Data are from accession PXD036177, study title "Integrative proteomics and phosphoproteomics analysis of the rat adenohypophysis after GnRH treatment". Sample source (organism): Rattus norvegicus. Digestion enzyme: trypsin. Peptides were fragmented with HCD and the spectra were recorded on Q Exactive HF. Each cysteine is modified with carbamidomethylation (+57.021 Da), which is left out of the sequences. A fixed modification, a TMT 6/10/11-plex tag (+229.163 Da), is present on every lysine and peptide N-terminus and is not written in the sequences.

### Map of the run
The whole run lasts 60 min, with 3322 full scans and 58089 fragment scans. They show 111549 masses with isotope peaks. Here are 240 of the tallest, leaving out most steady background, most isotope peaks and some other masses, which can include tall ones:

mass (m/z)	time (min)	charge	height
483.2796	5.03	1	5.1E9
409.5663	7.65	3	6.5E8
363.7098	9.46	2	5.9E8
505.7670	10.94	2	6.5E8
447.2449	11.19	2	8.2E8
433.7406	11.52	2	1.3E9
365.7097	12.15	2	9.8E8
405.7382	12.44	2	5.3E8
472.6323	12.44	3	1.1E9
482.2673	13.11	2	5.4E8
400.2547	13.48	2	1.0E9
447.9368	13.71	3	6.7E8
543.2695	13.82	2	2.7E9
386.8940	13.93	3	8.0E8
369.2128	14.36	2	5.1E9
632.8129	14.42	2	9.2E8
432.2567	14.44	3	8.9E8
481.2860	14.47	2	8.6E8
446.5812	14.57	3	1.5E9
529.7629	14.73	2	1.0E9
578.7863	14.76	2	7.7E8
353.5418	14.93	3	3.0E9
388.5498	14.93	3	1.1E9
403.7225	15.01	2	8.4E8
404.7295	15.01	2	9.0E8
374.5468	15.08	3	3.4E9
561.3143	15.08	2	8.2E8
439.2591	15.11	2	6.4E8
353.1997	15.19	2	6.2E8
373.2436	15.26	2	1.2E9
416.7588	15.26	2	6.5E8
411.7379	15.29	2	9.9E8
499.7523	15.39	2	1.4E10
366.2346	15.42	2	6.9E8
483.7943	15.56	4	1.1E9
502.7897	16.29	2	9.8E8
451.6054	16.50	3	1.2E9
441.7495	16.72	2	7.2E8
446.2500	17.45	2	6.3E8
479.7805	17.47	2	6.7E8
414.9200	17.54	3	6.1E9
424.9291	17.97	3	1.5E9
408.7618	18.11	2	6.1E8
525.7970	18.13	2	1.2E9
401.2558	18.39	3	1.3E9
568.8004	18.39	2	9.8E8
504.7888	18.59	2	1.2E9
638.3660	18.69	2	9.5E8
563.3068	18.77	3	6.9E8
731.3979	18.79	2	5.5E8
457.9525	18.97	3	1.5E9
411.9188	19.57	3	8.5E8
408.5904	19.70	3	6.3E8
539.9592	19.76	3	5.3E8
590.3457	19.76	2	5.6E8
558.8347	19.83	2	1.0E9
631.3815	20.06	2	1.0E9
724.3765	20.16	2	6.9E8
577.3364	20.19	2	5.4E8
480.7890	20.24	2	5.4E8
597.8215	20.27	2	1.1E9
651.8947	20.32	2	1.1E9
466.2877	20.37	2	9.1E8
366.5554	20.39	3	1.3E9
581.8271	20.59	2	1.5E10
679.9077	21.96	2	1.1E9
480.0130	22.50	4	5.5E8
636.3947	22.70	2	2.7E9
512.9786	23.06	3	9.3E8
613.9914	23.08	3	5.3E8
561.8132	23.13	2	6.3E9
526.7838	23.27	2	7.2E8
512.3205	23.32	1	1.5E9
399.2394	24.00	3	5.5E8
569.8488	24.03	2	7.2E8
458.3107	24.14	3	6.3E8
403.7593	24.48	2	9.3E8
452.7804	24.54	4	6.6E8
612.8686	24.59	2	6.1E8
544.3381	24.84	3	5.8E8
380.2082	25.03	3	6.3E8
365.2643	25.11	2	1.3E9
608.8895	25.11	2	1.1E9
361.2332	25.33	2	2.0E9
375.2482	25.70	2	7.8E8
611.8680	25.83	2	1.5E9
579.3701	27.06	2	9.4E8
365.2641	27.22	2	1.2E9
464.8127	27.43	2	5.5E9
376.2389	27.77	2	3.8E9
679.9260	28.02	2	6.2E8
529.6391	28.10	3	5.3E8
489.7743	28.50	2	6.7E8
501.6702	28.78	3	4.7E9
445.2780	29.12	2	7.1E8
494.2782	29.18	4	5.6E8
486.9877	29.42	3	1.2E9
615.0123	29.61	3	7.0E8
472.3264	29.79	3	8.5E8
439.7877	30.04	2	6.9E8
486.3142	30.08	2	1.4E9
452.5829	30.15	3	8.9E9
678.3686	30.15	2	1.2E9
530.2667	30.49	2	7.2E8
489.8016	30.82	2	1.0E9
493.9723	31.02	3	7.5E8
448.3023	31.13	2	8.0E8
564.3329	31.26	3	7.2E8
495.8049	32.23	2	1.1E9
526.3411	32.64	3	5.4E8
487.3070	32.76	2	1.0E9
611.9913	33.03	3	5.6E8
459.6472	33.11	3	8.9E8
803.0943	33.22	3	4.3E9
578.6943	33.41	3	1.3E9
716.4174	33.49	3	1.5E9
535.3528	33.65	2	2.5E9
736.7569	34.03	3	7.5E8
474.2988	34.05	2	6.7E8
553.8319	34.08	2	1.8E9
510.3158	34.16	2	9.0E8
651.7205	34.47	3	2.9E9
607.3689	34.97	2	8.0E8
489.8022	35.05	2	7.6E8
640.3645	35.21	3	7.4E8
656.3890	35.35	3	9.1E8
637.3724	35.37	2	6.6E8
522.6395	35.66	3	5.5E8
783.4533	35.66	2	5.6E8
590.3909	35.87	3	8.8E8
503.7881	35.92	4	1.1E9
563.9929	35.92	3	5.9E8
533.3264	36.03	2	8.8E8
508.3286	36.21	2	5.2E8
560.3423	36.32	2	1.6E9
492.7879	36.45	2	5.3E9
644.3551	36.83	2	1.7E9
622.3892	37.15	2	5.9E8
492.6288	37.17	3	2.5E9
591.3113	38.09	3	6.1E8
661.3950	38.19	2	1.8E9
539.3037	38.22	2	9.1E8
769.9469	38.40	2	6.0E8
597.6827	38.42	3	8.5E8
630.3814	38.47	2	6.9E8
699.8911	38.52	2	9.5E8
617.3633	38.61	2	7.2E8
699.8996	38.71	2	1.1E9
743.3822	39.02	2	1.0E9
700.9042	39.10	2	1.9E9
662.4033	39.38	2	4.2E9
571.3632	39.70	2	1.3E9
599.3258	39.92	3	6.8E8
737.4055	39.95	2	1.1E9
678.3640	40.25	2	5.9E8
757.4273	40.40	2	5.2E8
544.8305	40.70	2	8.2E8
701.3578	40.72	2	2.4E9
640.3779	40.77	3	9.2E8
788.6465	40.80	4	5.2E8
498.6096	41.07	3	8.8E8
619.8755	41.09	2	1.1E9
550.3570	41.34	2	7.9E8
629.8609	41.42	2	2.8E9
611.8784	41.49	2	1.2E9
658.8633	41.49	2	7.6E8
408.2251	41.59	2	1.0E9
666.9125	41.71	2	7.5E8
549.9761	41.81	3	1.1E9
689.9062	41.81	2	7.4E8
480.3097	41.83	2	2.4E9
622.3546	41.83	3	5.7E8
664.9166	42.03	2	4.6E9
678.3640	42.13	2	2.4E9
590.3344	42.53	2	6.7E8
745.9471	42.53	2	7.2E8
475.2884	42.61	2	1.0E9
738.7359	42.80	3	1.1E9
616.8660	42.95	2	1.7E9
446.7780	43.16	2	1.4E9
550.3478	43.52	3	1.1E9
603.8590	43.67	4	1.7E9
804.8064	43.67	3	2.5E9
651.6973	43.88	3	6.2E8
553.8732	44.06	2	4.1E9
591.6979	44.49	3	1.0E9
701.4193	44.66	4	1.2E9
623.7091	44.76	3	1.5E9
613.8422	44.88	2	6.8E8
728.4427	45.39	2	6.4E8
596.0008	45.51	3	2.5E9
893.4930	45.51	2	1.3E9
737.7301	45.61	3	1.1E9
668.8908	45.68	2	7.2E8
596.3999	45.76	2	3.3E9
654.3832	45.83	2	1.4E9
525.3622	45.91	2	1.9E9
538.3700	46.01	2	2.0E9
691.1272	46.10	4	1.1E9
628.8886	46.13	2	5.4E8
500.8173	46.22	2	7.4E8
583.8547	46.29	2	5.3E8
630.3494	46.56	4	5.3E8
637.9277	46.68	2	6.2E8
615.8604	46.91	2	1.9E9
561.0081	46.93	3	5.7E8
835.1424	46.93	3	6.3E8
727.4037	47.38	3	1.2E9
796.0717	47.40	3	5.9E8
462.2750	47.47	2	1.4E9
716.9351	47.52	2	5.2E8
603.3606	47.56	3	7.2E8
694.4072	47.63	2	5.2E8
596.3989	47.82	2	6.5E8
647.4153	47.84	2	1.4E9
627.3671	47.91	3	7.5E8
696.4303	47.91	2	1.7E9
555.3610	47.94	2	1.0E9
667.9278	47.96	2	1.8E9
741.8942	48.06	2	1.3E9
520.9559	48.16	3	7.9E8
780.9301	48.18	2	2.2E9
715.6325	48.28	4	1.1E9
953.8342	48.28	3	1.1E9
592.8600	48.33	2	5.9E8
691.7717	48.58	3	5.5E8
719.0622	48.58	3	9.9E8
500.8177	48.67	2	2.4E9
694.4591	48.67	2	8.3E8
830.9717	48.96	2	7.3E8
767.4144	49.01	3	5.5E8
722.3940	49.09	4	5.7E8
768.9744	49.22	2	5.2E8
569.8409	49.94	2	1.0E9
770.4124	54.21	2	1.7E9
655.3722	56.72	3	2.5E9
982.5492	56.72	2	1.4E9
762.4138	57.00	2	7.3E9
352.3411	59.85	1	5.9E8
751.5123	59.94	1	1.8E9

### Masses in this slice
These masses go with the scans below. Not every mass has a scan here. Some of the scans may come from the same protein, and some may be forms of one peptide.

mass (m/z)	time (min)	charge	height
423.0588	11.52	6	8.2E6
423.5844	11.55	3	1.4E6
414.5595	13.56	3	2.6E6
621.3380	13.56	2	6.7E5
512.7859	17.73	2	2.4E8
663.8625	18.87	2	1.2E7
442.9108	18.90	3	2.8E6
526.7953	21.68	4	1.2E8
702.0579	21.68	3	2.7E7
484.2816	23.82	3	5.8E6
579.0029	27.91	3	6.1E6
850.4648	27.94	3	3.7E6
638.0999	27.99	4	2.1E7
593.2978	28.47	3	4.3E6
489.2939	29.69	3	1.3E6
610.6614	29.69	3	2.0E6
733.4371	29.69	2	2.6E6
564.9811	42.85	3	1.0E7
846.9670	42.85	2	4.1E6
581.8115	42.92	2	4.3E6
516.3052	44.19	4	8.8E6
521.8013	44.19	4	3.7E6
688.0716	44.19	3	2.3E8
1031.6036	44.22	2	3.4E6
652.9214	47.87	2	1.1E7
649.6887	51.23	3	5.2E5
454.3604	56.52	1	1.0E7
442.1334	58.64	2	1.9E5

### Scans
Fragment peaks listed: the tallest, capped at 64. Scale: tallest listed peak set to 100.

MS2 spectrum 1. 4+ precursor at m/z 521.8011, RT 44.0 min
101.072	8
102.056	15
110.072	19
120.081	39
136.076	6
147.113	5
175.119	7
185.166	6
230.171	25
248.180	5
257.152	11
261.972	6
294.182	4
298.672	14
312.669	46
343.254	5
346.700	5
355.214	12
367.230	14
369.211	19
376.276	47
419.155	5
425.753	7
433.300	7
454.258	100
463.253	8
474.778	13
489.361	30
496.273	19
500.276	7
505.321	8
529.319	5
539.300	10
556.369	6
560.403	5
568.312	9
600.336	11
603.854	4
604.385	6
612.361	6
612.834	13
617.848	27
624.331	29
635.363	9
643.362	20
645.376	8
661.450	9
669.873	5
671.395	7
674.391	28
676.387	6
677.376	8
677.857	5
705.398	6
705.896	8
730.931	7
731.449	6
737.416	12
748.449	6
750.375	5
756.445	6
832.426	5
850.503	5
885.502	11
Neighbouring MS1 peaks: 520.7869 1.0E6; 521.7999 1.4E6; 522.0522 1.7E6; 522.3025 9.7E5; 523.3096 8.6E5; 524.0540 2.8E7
Proposed sequence: HEQILVLDPPSDLK with a sodium ion in place of a proton (+21.982 Da); the site is not settled
Match probability: 90%
Fragment matches: y1 at 376.276, b3^2 at 312.669, y2 at 489.361, b3 at 624.331, y10^2 at 674.391, y9^2 at 617.848, tag ion at 230.171, b4^2 at 369.211, b2 at 496.273, immonium H at 110.072, immonium E at 102.056, b1 at 367.230, b4 at 737.416, b8^2 at 600.336, y8^2 at 568.312, immonium Q at 101.072, internal-LVLD(na) at 463.253, y11^2 at 730.931, b5^2 at 425.753, y3 at 604.385, internal-D(na)PPS at 419.155, b5 at 850.503, y3-NH3^2 at 294.182

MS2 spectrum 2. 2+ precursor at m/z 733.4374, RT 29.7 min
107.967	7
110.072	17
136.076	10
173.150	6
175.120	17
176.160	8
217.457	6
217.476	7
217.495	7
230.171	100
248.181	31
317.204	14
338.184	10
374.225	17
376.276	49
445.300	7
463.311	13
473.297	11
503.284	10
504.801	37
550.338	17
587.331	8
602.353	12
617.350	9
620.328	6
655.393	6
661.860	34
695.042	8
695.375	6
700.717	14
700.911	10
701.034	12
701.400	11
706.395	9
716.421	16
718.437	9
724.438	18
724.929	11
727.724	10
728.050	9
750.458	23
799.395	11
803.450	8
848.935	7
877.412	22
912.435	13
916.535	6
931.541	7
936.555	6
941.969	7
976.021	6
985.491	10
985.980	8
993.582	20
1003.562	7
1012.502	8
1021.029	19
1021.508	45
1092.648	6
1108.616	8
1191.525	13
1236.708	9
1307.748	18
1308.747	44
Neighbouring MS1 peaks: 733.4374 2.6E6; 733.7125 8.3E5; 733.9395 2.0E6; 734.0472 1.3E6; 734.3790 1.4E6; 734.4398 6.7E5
Proposed sequence: GSVGSVSLSSK
Match probability: 99%
Fragment matches: tag ion at 230.171, y1 at 376.276, y5 at 750.458, y8 at 993.582, parent-H2O^2 at 724.438, b2 at 374.225, y3 at 550.338, b6 at 716.421, y2 at 463.311, parent-NH3^2 at 724.929, b3 at 473.297, b5 at 617.350, b7 at 803.450, b9 at 1003.562, a3 at 445.300, y7 at 936.555, b8 at 916.535, y9 at 1092.648

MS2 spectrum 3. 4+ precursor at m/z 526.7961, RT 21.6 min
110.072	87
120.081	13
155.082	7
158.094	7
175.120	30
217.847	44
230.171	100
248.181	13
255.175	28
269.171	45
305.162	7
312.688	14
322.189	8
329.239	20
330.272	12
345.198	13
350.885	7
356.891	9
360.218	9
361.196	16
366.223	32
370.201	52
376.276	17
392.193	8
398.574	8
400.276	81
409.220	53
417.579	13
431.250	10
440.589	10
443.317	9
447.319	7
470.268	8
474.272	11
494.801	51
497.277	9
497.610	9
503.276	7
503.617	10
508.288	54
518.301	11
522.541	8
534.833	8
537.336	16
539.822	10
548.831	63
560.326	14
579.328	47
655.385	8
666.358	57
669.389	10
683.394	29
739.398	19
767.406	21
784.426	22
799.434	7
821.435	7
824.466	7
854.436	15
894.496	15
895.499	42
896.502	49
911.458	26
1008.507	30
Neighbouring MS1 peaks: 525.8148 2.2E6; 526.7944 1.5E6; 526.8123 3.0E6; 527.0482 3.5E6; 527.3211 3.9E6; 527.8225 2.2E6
Proposed sequence: VAHSDKPGSTSAVSFR
Match probability: 99%
Fragment matches: tag ion at 230.171, immonium H at 110.072, b2 at 400.276, b6^2 at 548.831, y6 at 666.358, y4 at 508.288, y3 at 409.220, b5^2 at 370.201, y5 at 579.328, b3^2 at 269.171, b6^3 at 366.223, y10 at 1008.507, y1 at 175.120, y11^2 at 683.394, y9 at 911.458, y13^2 at 784.426, y7 at 767.406, b1 at 329.239, b5 at 739.398, b3 at 537.336, b5-H2O^2 at 361.196, y8 at 854.436, internal-SDK at 560.326, b4^2 at 312.688, b8^3 at 417.579, immonium F at 120.081, b6-H2O^2 at 539.822, b9^2 at 669.389, y3-NH3 at 392.193, parent-NH3^4 at 522.541, y2 at 322.189, b7^3 at 398.574, y2-NH3 at 305.162, y1-NH3 at 158.094, internal-PG at 155.082

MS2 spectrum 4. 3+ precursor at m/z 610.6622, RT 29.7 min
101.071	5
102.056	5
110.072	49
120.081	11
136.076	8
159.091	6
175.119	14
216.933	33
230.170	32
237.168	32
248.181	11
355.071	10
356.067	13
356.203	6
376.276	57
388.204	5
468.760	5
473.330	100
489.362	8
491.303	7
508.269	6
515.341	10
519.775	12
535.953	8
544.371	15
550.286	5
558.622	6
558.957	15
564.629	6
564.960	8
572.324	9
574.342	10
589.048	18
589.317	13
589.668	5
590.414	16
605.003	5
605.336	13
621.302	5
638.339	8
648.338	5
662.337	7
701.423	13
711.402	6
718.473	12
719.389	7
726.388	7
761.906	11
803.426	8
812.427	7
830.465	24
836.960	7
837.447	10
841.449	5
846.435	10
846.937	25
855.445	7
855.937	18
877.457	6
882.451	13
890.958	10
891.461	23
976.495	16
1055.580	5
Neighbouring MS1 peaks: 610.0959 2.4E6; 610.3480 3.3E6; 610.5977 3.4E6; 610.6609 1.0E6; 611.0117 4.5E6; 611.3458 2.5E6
Proposed sequence: ATIWEPQHM(ox)DK
Match probability: 99%
Fragment matches: y1 at 376.276, immonium H at 110.072, tag ion at 230.170, b5 at 830.465, b4 at 701.423, y3-CH4SO at 574.342, b3 at 515.341, y3 at 638.339, y2 at 491.303, immonium W at 159.091, y4-CH4SO at 711.402, y4-CH4SO^2 at 356.203, immonium E at 102.056, immonium Q at 101.071, y4^2 at 388.204, b7 at 1055.580

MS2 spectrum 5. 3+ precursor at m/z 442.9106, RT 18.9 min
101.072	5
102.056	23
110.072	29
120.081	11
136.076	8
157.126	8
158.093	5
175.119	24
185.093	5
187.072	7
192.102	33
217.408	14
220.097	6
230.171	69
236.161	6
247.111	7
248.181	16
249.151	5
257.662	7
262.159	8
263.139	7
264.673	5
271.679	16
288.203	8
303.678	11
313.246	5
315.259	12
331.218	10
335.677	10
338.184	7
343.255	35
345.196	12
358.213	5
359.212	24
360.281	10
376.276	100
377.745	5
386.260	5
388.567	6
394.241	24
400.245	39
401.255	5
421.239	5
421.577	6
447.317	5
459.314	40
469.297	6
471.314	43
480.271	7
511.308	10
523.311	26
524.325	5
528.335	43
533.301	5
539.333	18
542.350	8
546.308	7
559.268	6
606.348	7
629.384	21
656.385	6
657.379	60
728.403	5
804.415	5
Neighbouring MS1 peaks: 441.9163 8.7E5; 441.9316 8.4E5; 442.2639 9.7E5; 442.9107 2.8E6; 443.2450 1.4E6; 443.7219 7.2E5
Proposed sequence: LQGEM(ox)M(ox)K
Match probability: 99%
Fragment matches: y1 at 376.276, tag ion at 230.171, b4 at 657.379, b2 at 471.314, b3 at 528.335, y2-CH4SO at 459.314, b1 at 343.255, y2 at 523.311, immonium E at 102.056, a4 at 629.384, a1 at 315.259, y3-CH4SO^2 at 303.678, y3^2 at 335.677, b3-NH3 at 511.308, y2^2 at 262.159, y3-CH4SO at 606.348, parent-CH4SO^3 at 421.577, b5 at 804.415, immonium Q at 101.072

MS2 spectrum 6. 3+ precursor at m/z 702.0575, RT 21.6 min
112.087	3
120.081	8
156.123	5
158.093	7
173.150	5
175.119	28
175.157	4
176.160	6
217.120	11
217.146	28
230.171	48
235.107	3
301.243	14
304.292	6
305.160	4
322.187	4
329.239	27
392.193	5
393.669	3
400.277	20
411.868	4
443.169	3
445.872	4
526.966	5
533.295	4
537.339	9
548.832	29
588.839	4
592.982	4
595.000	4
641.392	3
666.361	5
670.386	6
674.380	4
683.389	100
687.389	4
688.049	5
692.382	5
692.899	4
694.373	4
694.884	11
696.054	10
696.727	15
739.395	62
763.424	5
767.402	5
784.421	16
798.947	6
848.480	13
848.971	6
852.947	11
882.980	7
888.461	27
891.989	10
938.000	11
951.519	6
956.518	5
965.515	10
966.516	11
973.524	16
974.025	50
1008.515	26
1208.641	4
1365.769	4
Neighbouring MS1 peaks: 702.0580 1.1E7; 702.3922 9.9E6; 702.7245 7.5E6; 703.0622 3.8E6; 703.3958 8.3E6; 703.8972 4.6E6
Same neutral mass as scan 3, at another charge and at about the same time. Recurring here: scan 3's b6^2, y1, y2, y6, y7, y10, y11^2 and y13^2.
Proposed sequence: VAHSDKPGSTSAVSFR
Match probability: 99%
Fragment matches: y11^2 at 683.389, b5 at 739.395, tag ion at 230.171, b6^2 at 548.832, y1 at 175.119, b1 at 329.239, y15^2 at 888.461, y10 at 1008.515, b2 at 400.277, y13^2 at 784.421, a1 at 301.243, b13^2 at 848.480, y14^2 at 852.947, b15^2 at 965.515, b14^2 at 891.989, parent-H2O^3 at 696.054, b3 at 537.339, immonium F at 120.081, y1-NH3 at 158.093, b14-H2O^2 at 882.980, b12^2 at 798.947, y7 at 767.402, y3-NH3 at 392.193, b11^2 at 763.424, b15-H2O^2 at 956.518, y6 at 666.361, y11 at 1365.769, y11-H2O^2 at 674.380, y2 at 322.187, b7-NH3^2 at 588.839, y2-NH3 at 305.160, internal-SF at 235.107, immonium R-NH3 at 112.087

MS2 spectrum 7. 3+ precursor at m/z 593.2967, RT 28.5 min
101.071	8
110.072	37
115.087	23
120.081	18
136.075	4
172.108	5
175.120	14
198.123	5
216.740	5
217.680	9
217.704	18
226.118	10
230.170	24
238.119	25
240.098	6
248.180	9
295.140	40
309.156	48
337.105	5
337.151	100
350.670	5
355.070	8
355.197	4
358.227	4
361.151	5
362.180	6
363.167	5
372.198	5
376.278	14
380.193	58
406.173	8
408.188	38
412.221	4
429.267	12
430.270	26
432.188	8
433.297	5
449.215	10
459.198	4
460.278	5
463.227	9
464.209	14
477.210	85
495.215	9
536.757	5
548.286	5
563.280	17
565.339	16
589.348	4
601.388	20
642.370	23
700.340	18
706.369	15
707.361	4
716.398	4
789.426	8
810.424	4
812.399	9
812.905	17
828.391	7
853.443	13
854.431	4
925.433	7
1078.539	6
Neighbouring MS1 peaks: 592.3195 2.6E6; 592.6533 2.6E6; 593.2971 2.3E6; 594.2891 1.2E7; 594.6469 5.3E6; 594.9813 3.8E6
Proposed sequence: TM(ox)LDFPQHVSSDR
Match probability: 99%
Fragment matches: immonium H at 110.072, tag ion at 230.170, b4-CH4SO at 642.370, y6 at 700.340, immonium F at 120.081, y5 at 563.280, b4 at 706.369, y4 at 464.209, y1 at 175.120, b5 at 853.443, y8^2 at 463.227, immonium Q at 101.071, y8 at 925.433, y7 at 828.391, b7 at 1078.539, y6^2 at 350.670, y9^2 at 536.757

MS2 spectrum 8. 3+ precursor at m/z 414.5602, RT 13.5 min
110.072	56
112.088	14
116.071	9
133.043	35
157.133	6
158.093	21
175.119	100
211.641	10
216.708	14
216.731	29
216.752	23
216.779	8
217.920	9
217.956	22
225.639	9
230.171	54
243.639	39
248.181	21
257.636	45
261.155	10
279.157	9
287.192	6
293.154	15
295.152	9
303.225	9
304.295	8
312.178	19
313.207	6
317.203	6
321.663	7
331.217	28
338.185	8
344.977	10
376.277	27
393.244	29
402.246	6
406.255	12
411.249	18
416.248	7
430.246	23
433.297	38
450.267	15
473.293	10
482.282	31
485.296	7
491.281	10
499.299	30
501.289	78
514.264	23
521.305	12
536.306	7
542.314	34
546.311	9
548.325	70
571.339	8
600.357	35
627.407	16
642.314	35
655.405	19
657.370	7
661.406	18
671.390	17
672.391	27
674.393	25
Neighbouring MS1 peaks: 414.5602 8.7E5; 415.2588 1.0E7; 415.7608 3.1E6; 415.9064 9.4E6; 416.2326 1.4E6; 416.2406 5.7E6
Proposed sequence: EAAVCAVHR
Match probability: 99%
Fragment matches: y1 at 175.119, b3 at 501.289, immonium H at 110.072, tag ion at 230.171, immonium C(cam) at 133.043, y5 at 642.314, b4 at 600.357, y4 at 482.282, a1 at 331.217, b2 at 430.246, y1-NH3 at 158.093, y2 at 312.178, y3 at 411.249, immonium R-NH3 at 112.088, a3 at 473.293, y2-NH3 at 295.152, y5^2 at 321.663

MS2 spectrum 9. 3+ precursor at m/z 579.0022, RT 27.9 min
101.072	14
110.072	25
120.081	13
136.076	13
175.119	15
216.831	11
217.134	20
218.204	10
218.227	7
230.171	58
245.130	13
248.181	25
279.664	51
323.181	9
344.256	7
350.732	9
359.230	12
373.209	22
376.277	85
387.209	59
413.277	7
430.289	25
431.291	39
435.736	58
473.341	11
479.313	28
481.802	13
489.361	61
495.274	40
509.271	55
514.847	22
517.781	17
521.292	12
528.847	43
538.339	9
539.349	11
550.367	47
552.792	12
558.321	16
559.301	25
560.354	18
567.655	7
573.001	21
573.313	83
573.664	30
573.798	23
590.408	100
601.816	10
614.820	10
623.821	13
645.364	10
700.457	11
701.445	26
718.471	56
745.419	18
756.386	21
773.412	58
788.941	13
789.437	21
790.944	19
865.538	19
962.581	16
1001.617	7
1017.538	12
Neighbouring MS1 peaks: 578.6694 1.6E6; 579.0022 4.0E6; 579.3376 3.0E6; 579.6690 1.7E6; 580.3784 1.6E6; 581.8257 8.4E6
Proposed sequence: RGDSQPFQTLK
Match probability: 99%
Fragment matches: y3 at 590.408, y1 at 376.277, y2 at 489.361, b5^2 at 387.209, b5 at 773.412, b6^2 at 435.736, tag ion at 230.171, y4 at 718.471, b7^2 at 509.271, b3^2 at 279.664, y4-NH3 at 701.445, b5-NH3 at 756.386, parent-H2O^3 at 573.001, internal-PF-CO at 217.134, y5 at 865.538, a5 at 745.419, b3 at 558.321, y6 at 962.581, immonium Q at 101.072, internal-PF at 245.130, immonium F at 120.081, b9^2 at 623.821, y6^2 at 481.802, b7 at 1017.538, y4-H2O at 700.457, b9-H2O^2 at 614.820, b4^2 at 323.181, y4-H2O^2 at 350.732

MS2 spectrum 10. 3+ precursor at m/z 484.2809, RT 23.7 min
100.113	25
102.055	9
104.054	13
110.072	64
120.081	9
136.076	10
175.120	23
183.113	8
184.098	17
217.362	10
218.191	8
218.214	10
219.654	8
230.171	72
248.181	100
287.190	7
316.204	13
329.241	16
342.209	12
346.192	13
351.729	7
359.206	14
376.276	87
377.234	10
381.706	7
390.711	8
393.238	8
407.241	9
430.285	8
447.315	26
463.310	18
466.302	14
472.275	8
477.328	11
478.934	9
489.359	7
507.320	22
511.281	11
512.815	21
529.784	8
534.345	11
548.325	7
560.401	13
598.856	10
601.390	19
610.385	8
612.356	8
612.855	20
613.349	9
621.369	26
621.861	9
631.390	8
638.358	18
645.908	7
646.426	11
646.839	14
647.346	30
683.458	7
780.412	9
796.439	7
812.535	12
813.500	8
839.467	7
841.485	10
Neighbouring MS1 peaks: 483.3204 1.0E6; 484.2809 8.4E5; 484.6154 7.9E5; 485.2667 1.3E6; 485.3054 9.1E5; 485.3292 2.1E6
Proposed sequence: RLQGEMMK
Match probability: 90%
Fragment matches: y1 at 376.276, tag ion at 230.171, y2 at 507.320, y3 at 638.358, immonium M at 104.054, immonium E at 102.055, b5^2 at 407.241, b3-NH3 at 610.385, b5-NH3 at 796.439

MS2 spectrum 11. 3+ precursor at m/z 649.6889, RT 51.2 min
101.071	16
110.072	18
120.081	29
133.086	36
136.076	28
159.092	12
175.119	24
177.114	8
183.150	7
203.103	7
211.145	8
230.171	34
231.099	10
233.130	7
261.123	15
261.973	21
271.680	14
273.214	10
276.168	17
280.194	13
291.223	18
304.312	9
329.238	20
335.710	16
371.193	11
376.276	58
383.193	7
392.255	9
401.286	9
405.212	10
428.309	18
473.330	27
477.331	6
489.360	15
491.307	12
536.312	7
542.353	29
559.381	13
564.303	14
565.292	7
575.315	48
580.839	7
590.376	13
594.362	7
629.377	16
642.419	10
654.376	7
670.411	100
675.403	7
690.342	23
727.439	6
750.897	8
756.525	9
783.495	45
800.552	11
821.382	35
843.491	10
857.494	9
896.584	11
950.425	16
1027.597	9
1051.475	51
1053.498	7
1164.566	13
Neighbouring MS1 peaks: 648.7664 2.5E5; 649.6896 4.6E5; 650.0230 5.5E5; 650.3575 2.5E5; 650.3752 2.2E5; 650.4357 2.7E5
Proposed sequence: VVNQLLTEMDGLETR
Match probability: 99%
Fragment matches: b4 at 670.411, y9 at 1051.475, y5 at 575.315, b5 at 783.495, y7 at 821.382, tag ion at 230.171, b3 at 542.353, y1 at 175.119, y6 at 690.342, b1 at 329.238, b2 at 428.309, y2 at 276.168, y8 at 950.425, immonium Q at 101.071, y10 at 1164.566, b6 at 896.584, internal-TE at 231.099, y3 at 405.212, a4 at 642.419, internal-TE-CO at 203.103

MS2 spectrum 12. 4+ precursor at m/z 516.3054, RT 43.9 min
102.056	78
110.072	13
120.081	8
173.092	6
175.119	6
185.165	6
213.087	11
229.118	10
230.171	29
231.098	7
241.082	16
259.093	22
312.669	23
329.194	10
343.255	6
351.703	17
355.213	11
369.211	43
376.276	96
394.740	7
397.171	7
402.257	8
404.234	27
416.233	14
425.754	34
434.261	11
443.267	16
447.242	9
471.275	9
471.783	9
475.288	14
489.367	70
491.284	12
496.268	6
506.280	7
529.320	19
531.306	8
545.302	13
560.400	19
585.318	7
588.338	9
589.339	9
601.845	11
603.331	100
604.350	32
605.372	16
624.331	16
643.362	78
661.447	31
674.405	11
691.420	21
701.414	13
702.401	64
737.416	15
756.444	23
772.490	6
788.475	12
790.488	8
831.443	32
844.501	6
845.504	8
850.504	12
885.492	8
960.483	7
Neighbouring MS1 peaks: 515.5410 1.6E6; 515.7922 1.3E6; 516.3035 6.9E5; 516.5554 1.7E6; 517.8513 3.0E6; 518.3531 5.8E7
Against scan 1, this peptide measures about 21.98 Da lighter. Recurring here: scan 1's b2, b3, b3^2, b4, b4^2, b5, b5^2 and y1. Shifted by that mass, divided by the ion's charge: scan 1's b8^2 to 589.339.
Proposed sequence: HEQILVLDPPSDLK
Match probability: 99%
Fragment matches: y1 at 376.276, immonium E at 102.056, b4^2 at 369.211, b5^2 at 425.754, tag ion at 230.171, b3^2 at 312.669, y4 at 691.420, y6^2 at 443.267, b3 at 624.331, b4 at 737.416, b6^2 at 475.288, immonium H at 110.072, y5 at 788.475, b5 at 850.504, y6-H2O^2 at 434.261, b8^2 at 589.339, internal-DPPS at 397.171, y5^2 at 394.740, b2 at 496.268

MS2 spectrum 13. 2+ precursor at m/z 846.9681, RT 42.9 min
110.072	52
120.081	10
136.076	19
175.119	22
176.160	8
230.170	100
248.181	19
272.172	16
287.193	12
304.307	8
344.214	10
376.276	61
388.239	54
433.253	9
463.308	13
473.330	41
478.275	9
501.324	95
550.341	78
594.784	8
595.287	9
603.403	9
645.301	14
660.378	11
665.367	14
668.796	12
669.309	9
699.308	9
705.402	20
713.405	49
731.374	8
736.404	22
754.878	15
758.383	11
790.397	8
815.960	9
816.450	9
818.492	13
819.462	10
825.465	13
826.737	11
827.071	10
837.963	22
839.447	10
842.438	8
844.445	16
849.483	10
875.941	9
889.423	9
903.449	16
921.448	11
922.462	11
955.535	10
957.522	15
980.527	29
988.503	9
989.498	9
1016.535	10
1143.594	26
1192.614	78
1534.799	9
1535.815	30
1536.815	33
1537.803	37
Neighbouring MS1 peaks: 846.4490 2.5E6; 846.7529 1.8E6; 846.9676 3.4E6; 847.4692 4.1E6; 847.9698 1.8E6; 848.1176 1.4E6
Proposed sequence: GTIPDMIADSSK
Match probability: 99%
Fragment matches: tag ion at 230.170, b3 at 501.324, y9 at 1192.614, y3 at 550.341, y1 at 376.276, b2 at 388.239, b5 at 713.405, a3 at 473.330, y7 at 980.527, b9 at 1143.594, parent-H2O^2 at 837.963, y5 at 736.404, b6 at 844.445, b7 at 957.522, y4 at 665.367, y2 at 463.308, b1 at 287.193, y6 at 849.483, a6 at 816.450

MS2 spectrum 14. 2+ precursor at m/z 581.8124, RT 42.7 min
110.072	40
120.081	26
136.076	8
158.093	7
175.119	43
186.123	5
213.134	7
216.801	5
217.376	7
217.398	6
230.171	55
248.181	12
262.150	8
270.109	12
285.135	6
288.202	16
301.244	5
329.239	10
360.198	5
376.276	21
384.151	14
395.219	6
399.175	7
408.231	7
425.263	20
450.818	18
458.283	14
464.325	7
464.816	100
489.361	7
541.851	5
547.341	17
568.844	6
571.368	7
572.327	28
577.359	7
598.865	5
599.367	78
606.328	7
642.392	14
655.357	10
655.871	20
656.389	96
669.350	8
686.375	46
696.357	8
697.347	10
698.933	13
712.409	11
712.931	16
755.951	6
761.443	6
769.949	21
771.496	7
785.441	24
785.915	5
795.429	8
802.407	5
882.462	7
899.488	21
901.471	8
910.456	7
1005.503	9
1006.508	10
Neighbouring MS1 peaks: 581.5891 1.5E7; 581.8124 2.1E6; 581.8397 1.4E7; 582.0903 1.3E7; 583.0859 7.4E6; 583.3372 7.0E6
Proposed sequence: YDFFVSR
Match probability: 90%
Fragment matches: tag ion at 230.171, y1 at 175.119, immonium F at 120.081, y5 at 655.357, y2 at 262.150, b5 at 901.471, immonium Y at 136.076, y1-NH3 at 158.093, b4 at 802.407
Apparently also in the isolation window: VELKPGDNLNVNFHLR, charge 4, m/z 581.59; its peaks: y2 at 288.202, y3 at 425.263, b2 at 458.283, b3 at 571.368, y4 at 572.327, y5 at 686.375, y6 at 785.441, y7 at 899.488

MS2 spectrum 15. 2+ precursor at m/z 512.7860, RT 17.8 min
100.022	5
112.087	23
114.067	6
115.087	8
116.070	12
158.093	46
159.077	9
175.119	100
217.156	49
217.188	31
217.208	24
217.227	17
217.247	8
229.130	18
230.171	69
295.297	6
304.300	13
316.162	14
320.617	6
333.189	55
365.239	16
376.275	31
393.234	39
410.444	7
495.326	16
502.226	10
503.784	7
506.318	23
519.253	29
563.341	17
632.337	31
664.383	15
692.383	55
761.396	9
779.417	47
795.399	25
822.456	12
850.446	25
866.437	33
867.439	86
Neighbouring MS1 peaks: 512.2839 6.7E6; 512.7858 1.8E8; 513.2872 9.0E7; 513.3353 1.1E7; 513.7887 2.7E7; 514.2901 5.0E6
Proposed sequence: YIGESAR
Match probability: 99%
Fragment matches: y1 at 175.119, tag ion at 230.171, y3 at 333.189, b4 at 692.383, b5 at 779.417, y1-NH3 at 158.093, b1 at 393.234, y6 at 632.337, y5 at 519.253, b6 at 850.446, immonium R-NH3 at 112.087, b2 at 506.318, y2-NH3 at 229.130, b3 at 563.341, a1 at 365.239, y3-NH3 at 316.162, a6 at 822.456, y5-NH3 at 502.226, internal-SA at 159.077, parent-H2O^2 at 503.784

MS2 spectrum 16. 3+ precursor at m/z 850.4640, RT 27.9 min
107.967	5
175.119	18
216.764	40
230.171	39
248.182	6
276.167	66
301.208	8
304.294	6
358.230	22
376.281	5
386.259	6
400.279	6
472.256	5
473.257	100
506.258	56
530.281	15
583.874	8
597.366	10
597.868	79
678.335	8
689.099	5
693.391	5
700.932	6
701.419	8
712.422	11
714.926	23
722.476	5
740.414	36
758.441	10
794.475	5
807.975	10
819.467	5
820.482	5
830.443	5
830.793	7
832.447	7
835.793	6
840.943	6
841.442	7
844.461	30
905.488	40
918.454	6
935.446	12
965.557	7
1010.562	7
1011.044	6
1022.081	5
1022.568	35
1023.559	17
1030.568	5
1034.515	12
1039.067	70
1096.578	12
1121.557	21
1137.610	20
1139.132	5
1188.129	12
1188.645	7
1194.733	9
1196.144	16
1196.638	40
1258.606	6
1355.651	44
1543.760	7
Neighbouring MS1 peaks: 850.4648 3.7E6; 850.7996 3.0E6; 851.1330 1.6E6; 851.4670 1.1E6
Proposed sequence: QDGPLPKPHSVSLNDTETR
Match probability: 99%
Fragment matches: b2 at 473.257, b7^2 at 597.868, y17^2 at 1039.067, y2 at 276.167, y4 at 506.258, y12 at 1355.651, y14^2 at 905.488, tag ion at 230.171, b5 at 740.414, b15^2 at 1022.568, parent-H2O^3 at 844.461, b9^2 at 714.926, b1 at 358.230, y10 at 1121.557, b17^2 at 1137.610, y1 at 175.119, b3 at 530.281, y18^2 at 1096.578, y9 at 1034.515, y8 at 935.446, b18^2 at 1188.129, a5 at 712.422, b10^2 at 758.441, b11^2 at 807.975, b7 at 1194.733, y12^2 at 678.335, y16^2 at 1010.562, y11 at 1258.606, b6-H2O at 819.467

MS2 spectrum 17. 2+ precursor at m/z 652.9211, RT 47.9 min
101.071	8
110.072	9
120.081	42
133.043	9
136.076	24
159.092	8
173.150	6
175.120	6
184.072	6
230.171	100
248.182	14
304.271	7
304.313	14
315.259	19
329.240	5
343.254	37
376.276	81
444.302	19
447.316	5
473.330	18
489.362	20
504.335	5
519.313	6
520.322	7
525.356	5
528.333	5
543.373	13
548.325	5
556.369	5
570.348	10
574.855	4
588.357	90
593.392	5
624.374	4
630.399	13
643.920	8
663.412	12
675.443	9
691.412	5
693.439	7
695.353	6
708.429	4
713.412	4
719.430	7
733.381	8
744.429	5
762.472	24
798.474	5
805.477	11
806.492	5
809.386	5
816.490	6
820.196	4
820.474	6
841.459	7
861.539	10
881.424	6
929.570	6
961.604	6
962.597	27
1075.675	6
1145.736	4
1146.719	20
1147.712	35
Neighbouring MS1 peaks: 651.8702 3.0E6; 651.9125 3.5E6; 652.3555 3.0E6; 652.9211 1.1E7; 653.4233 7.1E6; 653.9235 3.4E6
Proposed sequence: LTVSWLK
Match probability: 65%
Next best: ITVSWLK - 35%
Fragment matches for the leading candidate: tag ion at 230.171, y1 at 376.276, b1 at 343.254, y6 at 962.597, y4 at 762.472, y2 at 489.362, a1 at 315.259, b2 at 444.302, b3 at 543.373, b4 at 630.399, y5 at 861.539, y3 at 675.443, immonium W at 159.092, parent-H2O^2 at 643.920, b5 at 816.490, b6 at 929.570, b5-H2O at 798.474, b3-H2O at 525.356

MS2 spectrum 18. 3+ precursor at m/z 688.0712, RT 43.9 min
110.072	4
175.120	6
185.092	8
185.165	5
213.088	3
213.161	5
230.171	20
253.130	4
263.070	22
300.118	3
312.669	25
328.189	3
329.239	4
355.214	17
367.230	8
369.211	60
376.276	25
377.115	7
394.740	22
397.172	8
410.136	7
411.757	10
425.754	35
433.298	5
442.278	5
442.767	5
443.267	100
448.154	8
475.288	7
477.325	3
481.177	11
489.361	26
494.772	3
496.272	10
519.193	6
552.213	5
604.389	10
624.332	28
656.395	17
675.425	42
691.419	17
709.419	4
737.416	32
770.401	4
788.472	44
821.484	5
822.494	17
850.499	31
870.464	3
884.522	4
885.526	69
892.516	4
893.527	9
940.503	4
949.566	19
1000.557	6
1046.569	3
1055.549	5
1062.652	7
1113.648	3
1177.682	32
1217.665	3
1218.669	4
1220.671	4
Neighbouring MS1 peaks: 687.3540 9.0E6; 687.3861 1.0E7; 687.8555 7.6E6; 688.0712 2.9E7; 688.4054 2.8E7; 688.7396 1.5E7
The same neutral mass as scan 12, in a different charge state and at about the same time. Recurring here: that scan's b5, b5^2, b6^2, y1, y4, y5, y5^2 and y6^2.
Proposed sequence: HEQILVLDPPSDLK
Match probability: 99%
Fragment matches: y6^2 at 443.267, y6 at 885.526, b4^2 at 369.211, y5 at 788.472, b5^2 at 425.754, b8 at 1177.682, b4 at 737.416, b5 at 850.499, b3 at 624.332, y2 at 489.361, b3^2 at 312.669, y1 at 376.276, y5^2 at 394.740, tag ion at 230.171, b6 at 949.566, y4 at 691.419, y3 at 604.389, b2 at 496.272, internal-PS at 185.092, internal-DPPS at 397.172, b1 at 367.230, b6^2 at 475.288, b7 at 1062.652, y7 at 1000.557, internal-LV at 213.161, internal-LV-CO at 185.165, a4 at 709.419, immonium H at 110.072, internal-DP at 213.088, internal-PSD at 300.118, internal-VLD at 328.189

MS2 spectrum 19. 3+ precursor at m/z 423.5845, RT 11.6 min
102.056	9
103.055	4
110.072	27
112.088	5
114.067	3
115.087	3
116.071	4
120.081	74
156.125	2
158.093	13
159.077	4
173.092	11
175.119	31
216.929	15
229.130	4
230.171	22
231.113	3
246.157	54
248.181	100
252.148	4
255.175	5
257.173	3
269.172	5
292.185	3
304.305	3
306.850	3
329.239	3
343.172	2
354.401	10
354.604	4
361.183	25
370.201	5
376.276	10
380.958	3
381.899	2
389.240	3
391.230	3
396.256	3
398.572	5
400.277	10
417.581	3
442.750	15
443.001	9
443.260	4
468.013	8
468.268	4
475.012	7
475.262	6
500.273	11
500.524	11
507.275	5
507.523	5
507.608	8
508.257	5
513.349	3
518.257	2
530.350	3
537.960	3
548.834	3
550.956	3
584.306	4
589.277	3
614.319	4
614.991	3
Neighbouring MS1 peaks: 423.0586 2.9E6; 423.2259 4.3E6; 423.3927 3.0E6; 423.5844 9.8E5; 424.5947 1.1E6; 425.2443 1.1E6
Proposed sequence: VAHSDKPG
Match probability: 45%
Fragment matches: immonium H at 110.072, tag ion at 230.171, y2 at 173.092, b2 at 400.277, b5^2 at 370.201, b3^2 at 269.172, y3 at 530.350, parent-H2O^3 at 417.581, b6^2 at 548.834, b1 at 329.239

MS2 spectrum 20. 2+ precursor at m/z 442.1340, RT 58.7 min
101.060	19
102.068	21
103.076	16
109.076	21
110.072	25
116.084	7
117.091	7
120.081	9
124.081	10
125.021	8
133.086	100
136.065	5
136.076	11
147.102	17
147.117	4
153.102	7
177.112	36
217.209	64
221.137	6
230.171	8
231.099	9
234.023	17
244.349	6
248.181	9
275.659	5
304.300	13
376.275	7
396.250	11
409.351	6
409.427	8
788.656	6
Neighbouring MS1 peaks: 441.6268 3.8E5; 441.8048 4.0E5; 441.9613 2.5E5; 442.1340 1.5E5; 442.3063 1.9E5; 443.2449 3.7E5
Proposed sequence: unknown

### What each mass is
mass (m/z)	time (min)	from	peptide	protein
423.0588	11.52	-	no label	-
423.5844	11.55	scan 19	VAHSDKPG (only a guess)	Vapa, if the peptide is right
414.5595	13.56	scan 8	EAAVCAVHR	Nvl
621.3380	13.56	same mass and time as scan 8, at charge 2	EAAVCAVHR	Nvl
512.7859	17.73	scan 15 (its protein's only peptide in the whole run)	YIGESAR	Psmc6 (rests on one peptide)
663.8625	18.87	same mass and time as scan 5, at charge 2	LQGEM(ox)M(ox)K	Vapa
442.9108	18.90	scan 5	LQGEM(ox)M(ox)K	Vapa
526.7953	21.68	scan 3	VAHSDKPGSTSAVSFR	Vapa
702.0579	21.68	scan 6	VAHSDKPGSTSAVSFR	Vapa
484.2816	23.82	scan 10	RLQGEMMK	Vapa
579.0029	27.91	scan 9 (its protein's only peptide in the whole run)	RGDSQPFQTLK	Wac (rests on one peptide)
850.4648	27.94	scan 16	QDGPLPKPHSVSLNDTETR	Vapa
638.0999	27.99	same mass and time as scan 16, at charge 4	QDGPLPKPHSVSLNDTETR	Vapa
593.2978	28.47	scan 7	TM(ox)LDFPQHVSSDR	Nln
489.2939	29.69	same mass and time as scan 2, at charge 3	GSVGSVSLSSK	Efr3a
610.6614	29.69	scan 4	ATIWEPQHM(ox)DK	Efr3a
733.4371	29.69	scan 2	GSVGSVSLSSK	Efr3a
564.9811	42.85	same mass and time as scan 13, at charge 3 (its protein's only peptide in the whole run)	GTIPDMIADSSK	Nae1 (rests on one peptide)
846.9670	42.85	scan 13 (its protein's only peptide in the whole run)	GTIPDMIADSSK	Nae1 (rests on one peptide)
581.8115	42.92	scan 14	YDFFVSR	Efr3a
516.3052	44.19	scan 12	HEQILVLDPPSDLK	Vapa
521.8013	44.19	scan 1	HEQILVLDPPSDLK + a sodium ion in place of a proton (+21.982 Da) (site open)	Vapa
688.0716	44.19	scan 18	HEQILVLDPPSDLK	Vapa
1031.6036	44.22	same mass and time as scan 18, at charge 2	HEQILVLDPPSDLK	Vapa
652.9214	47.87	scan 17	LTVSWLK (I or L uncertain)	Nfasc
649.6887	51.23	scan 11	VVNQLLTEMDGLETR	Nvl
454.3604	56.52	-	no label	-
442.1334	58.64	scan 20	no label	-

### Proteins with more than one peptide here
- Scans 1, 3, 5, 6, 10, 12, 16 and 18: 5 peptides of Vesicle-associated membrane protein-associated protein A (Vapa, Q9Z270). These scans cover residues 11-24, 155-173, 181-188 and 206-221 of its 249 residues. Scan 19 may belong here too.
- Scans 2, 4 and 14: 3 peptides of EFR3 homolog A (Efr3a, A0ABK0LXL3). These scans cover residues 167-173, 213-223 and 386-396 of its 846 residues.
- Scans 8 and 11: 2 peptides of Nuclear VCP-like (Nvl, A0ABK0LVZ7). These scans cover residues 479-487 and 700-714 of its 900 residues.